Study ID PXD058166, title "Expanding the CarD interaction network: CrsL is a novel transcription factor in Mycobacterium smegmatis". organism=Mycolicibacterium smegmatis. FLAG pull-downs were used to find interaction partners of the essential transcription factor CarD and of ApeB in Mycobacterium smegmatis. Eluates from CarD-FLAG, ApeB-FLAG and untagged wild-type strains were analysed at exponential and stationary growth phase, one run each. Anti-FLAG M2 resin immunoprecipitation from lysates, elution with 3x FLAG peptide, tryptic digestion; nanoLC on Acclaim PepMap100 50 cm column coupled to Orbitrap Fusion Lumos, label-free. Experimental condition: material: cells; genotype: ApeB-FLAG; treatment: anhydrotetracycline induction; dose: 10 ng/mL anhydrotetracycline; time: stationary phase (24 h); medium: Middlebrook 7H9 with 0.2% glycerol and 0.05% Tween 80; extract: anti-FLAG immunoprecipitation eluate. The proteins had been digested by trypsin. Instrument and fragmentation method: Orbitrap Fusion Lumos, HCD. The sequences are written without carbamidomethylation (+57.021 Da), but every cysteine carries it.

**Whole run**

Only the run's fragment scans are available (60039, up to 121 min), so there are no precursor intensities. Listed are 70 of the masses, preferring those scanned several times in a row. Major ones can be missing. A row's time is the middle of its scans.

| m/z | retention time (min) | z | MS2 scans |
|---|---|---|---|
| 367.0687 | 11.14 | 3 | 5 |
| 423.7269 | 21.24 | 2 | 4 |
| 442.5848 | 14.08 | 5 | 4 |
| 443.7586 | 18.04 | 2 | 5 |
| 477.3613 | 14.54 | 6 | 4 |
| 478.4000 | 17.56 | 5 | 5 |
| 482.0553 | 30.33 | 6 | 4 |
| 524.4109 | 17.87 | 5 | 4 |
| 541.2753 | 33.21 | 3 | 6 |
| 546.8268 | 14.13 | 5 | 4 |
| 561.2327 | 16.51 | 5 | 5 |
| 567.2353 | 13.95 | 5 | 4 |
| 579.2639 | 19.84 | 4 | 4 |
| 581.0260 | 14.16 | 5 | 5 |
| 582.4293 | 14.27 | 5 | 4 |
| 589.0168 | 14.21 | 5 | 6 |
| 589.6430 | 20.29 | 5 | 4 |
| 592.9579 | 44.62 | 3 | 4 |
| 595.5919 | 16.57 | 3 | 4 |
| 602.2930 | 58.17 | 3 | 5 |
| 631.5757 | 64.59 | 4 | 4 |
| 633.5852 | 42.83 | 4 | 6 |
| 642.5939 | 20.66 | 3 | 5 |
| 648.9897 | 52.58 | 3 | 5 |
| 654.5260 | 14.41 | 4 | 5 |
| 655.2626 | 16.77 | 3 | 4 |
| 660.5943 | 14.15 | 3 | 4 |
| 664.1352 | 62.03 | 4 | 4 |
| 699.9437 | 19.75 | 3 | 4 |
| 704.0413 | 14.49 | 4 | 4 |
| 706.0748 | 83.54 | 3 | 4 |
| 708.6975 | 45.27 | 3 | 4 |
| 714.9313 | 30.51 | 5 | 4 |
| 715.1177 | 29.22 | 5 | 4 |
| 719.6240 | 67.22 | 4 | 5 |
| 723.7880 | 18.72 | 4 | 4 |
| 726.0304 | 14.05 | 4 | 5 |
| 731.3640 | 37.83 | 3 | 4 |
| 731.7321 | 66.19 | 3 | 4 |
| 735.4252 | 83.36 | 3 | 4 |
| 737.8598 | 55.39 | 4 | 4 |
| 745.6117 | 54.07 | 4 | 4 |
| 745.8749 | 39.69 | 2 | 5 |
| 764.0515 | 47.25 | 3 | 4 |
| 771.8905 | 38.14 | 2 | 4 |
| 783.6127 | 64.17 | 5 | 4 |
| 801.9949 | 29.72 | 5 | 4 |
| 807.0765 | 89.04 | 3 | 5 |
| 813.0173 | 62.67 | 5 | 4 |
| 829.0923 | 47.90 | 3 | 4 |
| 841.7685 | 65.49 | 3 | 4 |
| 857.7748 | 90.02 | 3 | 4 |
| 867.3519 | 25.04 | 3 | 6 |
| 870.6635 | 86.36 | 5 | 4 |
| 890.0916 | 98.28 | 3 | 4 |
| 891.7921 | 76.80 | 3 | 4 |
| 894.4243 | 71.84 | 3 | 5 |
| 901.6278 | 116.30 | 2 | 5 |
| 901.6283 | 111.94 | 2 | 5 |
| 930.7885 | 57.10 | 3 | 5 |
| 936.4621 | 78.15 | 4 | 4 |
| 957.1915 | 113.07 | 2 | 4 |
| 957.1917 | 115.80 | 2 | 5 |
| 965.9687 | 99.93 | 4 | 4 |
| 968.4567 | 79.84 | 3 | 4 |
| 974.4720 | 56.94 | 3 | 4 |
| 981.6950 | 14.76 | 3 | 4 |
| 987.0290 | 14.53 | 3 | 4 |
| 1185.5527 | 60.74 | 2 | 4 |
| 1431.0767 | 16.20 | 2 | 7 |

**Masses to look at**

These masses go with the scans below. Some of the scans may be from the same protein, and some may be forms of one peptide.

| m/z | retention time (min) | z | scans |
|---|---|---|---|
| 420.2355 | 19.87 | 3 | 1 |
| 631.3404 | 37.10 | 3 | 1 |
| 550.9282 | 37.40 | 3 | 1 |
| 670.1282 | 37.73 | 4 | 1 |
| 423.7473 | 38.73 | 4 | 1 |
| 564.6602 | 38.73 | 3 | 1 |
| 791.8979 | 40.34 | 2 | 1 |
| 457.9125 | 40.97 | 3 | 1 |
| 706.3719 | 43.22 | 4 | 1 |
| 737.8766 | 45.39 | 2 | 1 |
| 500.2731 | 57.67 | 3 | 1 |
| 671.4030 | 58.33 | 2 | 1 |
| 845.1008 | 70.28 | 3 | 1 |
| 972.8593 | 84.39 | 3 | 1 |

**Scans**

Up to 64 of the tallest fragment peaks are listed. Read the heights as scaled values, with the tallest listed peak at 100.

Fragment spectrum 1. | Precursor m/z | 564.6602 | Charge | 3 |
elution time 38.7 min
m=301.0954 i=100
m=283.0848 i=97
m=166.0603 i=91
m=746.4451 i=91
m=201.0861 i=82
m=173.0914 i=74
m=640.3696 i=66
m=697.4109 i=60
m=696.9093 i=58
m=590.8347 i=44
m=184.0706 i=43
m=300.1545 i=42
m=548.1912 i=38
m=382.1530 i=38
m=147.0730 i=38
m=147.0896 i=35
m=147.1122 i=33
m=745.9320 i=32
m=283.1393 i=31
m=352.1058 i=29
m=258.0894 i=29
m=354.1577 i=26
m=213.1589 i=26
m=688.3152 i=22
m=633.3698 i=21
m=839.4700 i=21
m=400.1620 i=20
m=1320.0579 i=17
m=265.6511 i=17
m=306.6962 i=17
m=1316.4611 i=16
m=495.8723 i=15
Candidate: AEVLVLVEHADGALKK - 90%
Peaks accounted for:
  746.4451 y14(2+)
  201.0861 b2
  173.0914 a2
  640.3696 y12(2+)
  697.4109 y13(2+)+i
  696.9093 y13(2+)
  590.8347 y11(2+)
  300.1545 b3
  147.1122 y1
  839.4700 y8

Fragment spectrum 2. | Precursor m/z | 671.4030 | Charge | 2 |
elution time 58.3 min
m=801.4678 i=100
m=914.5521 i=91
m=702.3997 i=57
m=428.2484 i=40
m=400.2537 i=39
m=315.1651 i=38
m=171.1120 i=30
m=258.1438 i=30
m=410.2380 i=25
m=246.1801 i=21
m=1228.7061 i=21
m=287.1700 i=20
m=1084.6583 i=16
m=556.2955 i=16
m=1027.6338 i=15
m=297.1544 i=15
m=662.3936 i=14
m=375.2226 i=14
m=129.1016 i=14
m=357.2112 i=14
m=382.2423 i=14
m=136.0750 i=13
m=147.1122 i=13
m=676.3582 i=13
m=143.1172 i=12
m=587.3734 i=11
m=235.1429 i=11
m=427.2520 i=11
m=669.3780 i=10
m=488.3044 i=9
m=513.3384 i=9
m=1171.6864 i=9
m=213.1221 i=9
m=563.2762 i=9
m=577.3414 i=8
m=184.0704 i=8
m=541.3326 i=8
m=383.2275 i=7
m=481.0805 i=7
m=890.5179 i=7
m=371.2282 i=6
Candidate: IGSGLLVDVIEVK - 99%
Peaks accounted for:
  801.4678 y7
  914.5521 y8
  702.3997 y6
  428.2484 b5
  400.2537 a5
  315.1651 b4
  171.1120 b2
  258.1438 b3
  410.2380 b5-H2O
  246.1801 y2
  1228.7061 y12
  287.1700 a4
  1084.6583 y10
  1027.6338 y9
  297.1544 b4-H2O
  662.3936 p-H2O(2+)
  375.2226 y3
  129.1016 y1-H2O
  357.2112 y3-H2O
  147.1122 y1
  143.1172 a2
  587.3734 y5
  427.2520 LVDV internal
  488.3044 y4
  513.3384 a6
  1171.6864 y11
  577.3414 y11-H2O(2+)
  541.3326 b6
  371.2282 SGLL internal

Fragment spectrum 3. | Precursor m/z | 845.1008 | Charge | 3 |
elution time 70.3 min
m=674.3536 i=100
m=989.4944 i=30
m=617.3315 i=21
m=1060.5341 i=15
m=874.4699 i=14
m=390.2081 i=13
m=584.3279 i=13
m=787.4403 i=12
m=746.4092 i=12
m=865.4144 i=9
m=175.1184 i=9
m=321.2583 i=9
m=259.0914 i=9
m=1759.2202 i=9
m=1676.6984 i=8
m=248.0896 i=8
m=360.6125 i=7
Candidate: GVGSAENFKIVEELADSLGGAVGASR - 90%
Peaks accounted for:
  674.3536 y8
  989.4944 y11
  617.3315 y7
  1060.5341 y12
  874.4699 y10
  390.2081 y4
  787.4403 y9
  865.4144 b17-NH3(2+)
  175.1184 y1
  259.0914 EE internal

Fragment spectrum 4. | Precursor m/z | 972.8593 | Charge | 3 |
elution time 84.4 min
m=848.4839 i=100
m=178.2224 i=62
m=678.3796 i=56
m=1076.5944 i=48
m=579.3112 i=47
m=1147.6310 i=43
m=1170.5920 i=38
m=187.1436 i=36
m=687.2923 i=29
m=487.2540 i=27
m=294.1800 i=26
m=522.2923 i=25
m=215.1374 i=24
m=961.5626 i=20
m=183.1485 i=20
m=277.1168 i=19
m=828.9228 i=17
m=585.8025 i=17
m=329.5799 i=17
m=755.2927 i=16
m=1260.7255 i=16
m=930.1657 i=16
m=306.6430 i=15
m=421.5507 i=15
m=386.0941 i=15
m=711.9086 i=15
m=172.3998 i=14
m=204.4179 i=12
Candidate: TIVAVNKDEEAPIFEIADLGIVGDLFK - 90%
Peaks accounted for:
  848.4839 y8
  678.3796 y6
  1076.5944 y10
  579.3112 y5
  1147.6310 y11
  1170.5920 b11
  187.1436 a2
  487.2540 PIFE internal
  294.1800 y2
  522.2923 y4
  215.1374 b2
  961.5626 y9
  277.1168 FE internal
  828.9228 b15(2+)
  585.8025 b11(2+)
  1260.7255 y12

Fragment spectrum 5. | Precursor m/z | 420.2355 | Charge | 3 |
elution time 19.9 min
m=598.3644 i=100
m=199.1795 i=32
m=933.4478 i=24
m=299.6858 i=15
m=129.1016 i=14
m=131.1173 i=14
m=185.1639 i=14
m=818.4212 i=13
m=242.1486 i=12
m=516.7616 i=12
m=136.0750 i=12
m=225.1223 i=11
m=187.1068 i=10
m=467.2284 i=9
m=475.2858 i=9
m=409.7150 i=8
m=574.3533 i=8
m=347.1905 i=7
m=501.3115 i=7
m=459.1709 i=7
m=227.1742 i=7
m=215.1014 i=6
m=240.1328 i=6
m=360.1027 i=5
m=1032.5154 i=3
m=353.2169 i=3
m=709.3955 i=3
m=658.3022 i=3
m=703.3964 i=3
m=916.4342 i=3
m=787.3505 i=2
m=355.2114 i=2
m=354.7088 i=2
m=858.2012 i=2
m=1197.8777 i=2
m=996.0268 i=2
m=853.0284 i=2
Candidate: IIVDDEVKAEK - 99%
Peaks accounted for:
  199.1795 a2
  933.4478 y8
  129.1016 y1-H2O
  818.4212 y7
  516.7616 y9(2+)
  467.2284 y8(2+)
  475.2858 y4
  409.7150 y7(2+)
  574.3533 y5
  347.1905 y3
  459.1709 VDDE internal
  227.1742 b2
  360.1027 DDE internal
  1032.5154 y9
  703.3964 y6

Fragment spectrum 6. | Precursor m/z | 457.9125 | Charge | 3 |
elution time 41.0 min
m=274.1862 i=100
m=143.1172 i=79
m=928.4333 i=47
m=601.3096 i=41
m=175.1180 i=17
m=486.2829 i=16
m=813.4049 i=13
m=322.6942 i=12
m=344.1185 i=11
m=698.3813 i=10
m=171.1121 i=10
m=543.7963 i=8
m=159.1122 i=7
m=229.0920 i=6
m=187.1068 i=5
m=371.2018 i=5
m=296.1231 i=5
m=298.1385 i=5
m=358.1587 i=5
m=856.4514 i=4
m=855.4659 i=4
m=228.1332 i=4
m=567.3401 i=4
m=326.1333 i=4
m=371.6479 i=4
Candidate: GIDDVIDRVDVR - 99%
Peaks accounted for:
  274.1862 y2
  143.1172 a2
  601.3096 y10(2+)
  175.1180 y1
  486.2829 y8(2+)
  322.6942 y5(2+)
  171.1121 b2
  543.7963 y9(2+)
  371.2018 y3-H2O
  855.4659 y7-NH3

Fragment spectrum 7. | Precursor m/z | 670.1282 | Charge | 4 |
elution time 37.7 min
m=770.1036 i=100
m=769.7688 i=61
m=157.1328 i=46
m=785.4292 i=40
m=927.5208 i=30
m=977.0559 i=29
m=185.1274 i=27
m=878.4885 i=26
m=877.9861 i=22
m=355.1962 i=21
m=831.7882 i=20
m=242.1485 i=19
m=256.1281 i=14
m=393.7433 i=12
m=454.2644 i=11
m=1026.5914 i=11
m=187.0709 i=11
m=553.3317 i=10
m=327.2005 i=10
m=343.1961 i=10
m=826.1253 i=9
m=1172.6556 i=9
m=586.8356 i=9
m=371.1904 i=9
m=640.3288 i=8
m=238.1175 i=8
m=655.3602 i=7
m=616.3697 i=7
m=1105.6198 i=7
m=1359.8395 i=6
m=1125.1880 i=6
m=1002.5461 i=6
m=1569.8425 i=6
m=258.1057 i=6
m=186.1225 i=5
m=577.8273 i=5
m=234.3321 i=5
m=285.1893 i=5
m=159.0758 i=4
Candidate: ALGEPSAVVVGKPGTAAGLTDGLKAAGAAK - 90%
Peaks accounted for:
  770.1036 y26(3+)+i
  769.7688 y26(3+)
  157.1328 a2
  785.4292 y18(2+)
  927.5208 y21(2+)
  977.0559 y22(2+)
  185.1274 b2
  878.4885 y20(2+)+i
  877.9861 y20(2+)
  355.1962 PSAV internal
  831.7882 y28(3+)
  242.1485 b3
  256.1281 PSA internal
  393.7433 y9(2+)
  454.2644 PSAVV internal
  1026.5914 y23(2+)
  187.0709 GE internal
  553.3317 PSAVVV internal
  343.1961 a4
  1172.6556 y13
  586.8356 y13(2+)
  371.1904 b4
  238.1175 PSA-H2O internal
  616.3697 y7
  1105.6198 y25(2+)
  1002.5461 y11
  1569.8425 y18
  186.1225 GK internal
  577.8273 y13-H2O(2+)
  285.1893 VGK internal
  159.0758 SA internal

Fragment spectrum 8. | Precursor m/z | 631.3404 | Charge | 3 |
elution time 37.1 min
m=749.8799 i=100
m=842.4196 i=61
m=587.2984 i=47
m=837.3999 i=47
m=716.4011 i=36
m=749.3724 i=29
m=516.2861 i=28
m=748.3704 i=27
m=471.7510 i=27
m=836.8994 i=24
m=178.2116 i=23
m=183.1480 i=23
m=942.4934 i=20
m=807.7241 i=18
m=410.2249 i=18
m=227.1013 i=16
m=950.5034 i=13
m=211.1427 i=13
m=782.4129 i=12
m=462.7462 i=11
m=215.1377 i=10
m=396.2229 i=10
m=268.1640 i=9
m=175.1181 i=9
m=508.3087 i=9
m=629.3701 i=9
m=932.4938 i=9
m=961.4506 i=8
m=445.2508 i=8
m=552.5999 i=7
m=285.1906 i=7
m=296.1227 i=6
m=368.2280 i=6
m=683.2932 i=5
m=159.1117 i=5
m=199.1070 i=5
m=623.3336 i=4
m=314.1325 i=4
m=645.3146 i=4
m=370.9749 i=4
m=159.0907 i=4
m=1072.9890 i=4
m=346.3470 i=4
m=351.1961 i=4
Candidate: ELGWKPAPAPESIAQAAR - 90%
Peaks accounted for:
  716.4011 y7
  516.2861 y5
  471.7510 y9(2+)
  942.4934 y9
  950.5034 b9
  782.4129 b7
  462.7462 y9-H2O(2+)
  215.1377 a2
  175.1181 y1
  629.3701 y6
  932.4938 b9-H2O
  445.2508 y4
  296.1227 PES-H2O internal
  314.1325 PES internal
  159.0907 W immonium

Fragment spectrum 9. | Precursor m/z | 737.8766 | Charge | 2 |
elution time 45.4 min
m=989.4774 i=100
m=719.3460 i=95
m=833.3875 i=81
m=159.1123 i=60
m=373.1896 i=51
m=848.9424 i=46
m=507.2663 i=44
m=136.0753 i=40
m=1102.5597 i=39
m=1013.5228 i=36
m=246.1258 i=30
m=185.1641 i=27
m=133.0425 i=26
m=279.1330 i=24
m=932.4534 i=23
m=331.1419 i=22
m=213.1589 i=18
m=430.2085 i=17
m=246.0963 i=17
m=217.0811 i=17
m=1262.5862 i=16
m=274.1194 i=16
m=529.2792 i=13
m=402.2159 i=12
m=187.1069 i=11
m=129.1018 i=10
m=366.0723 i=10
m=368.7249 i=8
Candidate: VLCLGVNPDAGRFG - 99%
Peaks accounted for:
  989.4774 y10
  719.3460 y7
  833.3875 y8
  373.1896 b3
  507.2663 y5
  1102.5597 y11
  246.1258 LC-CO internal
  185.1641 a2
  133.0425 C(cam) immonium
  932.4534 y9
  331.1419 CLG internal
  213.1589 b2
  430.2085 CLGV internal
  1262.5862 y12
  274.1194 LC internal

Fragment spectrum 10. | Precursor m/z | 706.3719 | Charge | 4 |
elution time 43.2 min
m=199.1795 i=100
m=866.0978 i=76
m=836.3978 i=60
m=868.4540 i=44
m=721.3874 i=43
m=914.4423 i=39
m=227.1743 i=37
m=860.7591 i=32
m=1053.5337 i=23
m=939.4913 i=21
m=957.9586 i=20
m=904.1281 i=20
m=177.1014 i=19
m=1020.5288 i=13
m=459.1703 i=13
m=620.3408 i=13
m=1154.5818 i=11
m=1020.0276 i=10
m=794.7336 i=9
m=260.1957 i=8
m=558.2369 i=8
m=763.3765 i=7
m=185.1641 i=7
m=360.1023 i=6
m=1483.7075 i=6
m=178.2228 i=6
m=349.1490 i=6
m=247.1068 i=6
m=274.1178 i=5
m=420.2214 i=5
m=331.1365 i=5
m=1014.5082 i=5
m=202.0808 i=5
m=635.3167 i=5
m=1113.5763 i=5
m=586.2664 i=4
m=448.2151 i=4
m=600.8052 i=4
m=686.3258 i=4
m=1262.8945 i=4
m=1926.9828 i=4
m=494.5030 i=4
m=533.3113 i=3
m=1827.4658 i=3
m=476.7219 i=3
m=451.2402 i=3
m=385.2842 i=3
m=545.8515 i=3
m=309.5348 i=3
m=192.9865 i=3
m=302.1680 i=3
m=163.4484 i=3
Candidate: IIVDDEVKAEKVSNQTNAFTSCLLK - 99%
Peaks accounted for:
  199.1795 a2
  866.0978 y23(3+)
  868.4540 y7
  721.3874 y6
  227.1743 b2
  1053.5337 y9
  939.4913 y8
  1020.5288 y18(2+)+i
  459.1703 VDDE internal
  620.3408 y5
  1154.5818 y10
  1020.0276 y18(2+)
  794.7336 y21(3+)
  260.1957 y2
  360.1023 DDE internal
  1483.7075 y13
  202.0808 SN internal
  533.3113 y4

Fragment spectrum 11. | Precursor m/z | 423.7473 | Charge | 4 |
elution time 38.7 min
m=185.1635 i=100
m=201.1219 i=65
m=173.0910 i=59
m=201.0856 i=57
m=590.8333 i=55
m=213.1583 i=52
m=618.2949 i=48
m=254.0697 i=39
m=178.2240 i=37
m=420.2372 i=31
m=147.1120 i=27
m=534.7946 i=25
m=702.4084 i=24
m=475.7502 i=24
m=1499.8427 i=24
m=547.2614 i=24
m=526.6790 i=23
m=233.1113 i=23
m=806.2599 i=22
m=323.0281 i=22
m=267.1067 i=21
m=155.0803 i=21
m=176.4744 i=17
Same neutral mass as scan 1, at another charge and at about the same time. The peaks in common include that scan's b2, y1 and y11(2+).
Candidate: AEVLVLVEHADGALKK - 90%
Peaks accounted for:
  173.0910 a2
  201.0856 b2
  590.8333 y11(2+)
  420.2372 y8(2+)
  147.1120 y1
  702.4084 y7
  475.7502 y9-H2O(2+)

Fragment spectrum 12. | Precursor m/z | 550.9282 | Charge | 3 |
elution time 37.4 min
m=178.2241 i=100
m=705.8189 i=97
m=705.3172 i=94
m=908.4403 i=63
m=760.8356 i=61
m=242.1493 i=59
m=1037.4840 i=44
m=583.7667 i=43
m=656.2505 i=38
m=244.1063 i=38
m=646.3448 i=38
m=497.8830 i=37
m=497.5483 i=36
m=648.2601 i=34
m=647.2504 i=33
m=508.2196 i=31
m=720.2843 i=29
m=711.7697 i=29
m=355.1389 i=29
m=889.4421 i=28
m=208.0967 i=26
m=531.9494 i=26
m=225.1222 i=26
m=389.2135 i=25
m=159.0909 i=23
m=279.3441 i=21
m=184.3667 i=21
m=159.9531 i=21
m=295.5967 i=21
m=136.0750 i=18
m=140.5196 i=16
Candidate: LQGWEEFDEKVDR - 99%
Peaks accounted for:
  705.8189 y11(2+)+i
  705.3172 y11(2+)
  908.4403 y7
  760.8356 y12-NH3(2+)
  242.1493 b2
  1037.4840 y8
  583.7667 y9(2+)
  646.3448 y5
  225.1222 b2-NH3
  389.2135 y3
  159.0909 W immonium

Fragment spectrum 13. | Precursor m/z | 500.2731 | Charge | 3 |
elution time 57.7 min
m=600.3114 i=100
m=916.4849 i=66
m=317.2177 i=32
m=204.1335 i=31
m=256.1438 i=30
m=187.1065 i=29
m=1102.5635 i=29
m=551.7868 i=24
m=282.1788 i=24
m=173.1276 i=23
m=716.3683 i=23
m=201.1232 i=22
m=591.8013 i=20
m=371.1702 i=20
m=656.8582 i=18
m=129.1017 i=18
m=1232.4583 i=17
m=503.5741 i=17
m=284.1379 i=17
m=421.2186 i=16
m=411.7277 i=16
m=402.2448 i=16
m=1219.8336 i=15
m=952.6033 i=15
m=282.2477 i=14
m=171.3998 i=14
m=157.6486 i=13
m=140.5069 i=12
Candidate: VSLPWSLHFDIGK - 99%
Peaks accounted for:
  600.3114 y10(2+)
  916.4849 y8
  317.2177 y3
  204.1335 y2
  256.1438 PW-CO internal
  187.1065 b2
  1102.5635 y9
  551.7868 y9(2+)
  282.1788 b3-H2O
  173.1276 SL-CO internal
  716.3683 y6
  201.1232 SL internal
  591.8013 b10(2+)
  371.1702 PWS internal
  656.8582 y11(2+)
  129.1017 y1-H2O
  284.1379 PW internal

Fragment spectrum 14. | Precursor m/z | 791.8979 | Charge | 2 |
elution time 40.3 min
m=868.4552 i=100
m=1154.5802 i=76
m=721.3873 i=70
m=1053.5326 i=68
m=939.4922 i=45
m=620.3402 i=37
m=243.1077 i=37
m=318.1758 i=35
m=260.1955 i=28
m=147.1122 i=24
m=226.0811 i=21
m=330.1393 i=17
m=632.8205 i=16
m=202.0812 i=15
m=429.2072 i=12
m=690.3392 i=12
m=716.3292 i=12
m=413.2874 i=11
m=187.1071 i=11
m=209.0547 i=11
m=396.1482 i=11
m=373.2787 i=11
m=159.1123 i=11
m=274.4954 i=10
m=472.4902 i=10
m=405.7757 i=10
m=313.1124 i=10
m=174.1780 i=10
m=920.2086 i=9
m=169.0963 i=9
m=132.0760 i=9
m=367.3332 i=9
Against scan 10, this peptide measures about 1239.68 Da lighter. The peaks in common include that scan's y2, y5, y6, y7, y8, y9 and y10.
Candidate: VSNQTNAFTSCLLK - 99%
Peaks accounted for:
  868.4552 y7
  1154.5802 y10
  721.3873 y6
  1053.5326 y9
  939.4922 y8
  620.3402 y5
  243.1077 NQ internal
  260.1955 y2
  147.1122 y1
  330.1393 SNQ internal
  632.8205 y11-H2O(2+)
  202.0812 SN internal
  429.2072 b4
  187.1071 b2
  373.2787 y3
  159.1123 a2
  169.0963 b2-H2O

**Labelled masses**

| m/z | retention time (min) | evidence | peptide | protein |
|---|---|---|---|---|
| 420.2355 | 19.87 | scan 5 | IIVDDEVKAEK | mmpS4 |
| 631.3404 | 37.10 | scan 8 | ELGWKPAPAPESIAQAAR | Dihydrokaempferol 4-reductase (A0R6I7) |
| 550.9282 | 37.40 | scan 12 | LQGWEEFDEKVDR | Cyclopropane-fatty-acyl-phospholipid synthase 1 (A0QS49) |
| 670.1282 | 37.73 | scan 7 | ALGEPSAVVVGKPGTAAGLTDGLKAAGAAK | etfA |
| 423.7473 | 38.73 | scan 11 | AEVLVLVEHADGALKK | etfA |
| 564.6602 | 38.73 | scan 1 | AEVLVLVEHADGALKK | etfA |
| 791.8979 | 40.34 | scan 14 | VSNQTNAFTSCLLK | mmpS4 |
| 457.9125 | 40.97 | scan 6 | GIDDVIDRVDVR | Dihydrokaempferol 4-reductase (A0R6I7) |
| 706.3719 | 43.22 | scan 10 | IIVDDEVKAEKVSNQTNAFTSCLLK | mmpS4 |
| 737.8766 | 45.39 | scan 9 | VLCLGVNPDAGRFG | Mycobacterium membrane protein (I7FQJ7) |
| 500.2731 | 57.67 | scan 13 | VSLPWSLHFDIGK | mmpS4 |
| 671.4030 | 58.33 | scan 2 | IGSGLLVDVIEVK | etfA |
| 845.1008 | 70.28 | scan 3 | GVGSAENFKIVEELADSLGGAVGASR | etfA |
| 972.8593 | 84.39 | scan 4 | TIVAVNKDEEAPIFEIADLGIVGDLFK | etfA |

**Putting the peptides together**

- Scans 1, 2, 3, 4, 7 and 11: 5 peptides of Electron transfer flavoprotein alpha-subunit (etfA, I7FZT6). These scans cover residues 2-17, 28-57, 109-121, 207-232 and 278-304 of its 318 residues.
- Scans 5, 10, 13 and 14: 4 peptides of MmpS4 (mmpS4, Q2YHI9). These scans cover residues 81-93 and 113-137 of its 139 residues.
- Scans 6 and 8: 2 peptides of Dihydrokaempferol 4-reductase (MSMEG_6563, A0R6I7). These scans cover residues 41-52 and 311-328 of its 336 residues.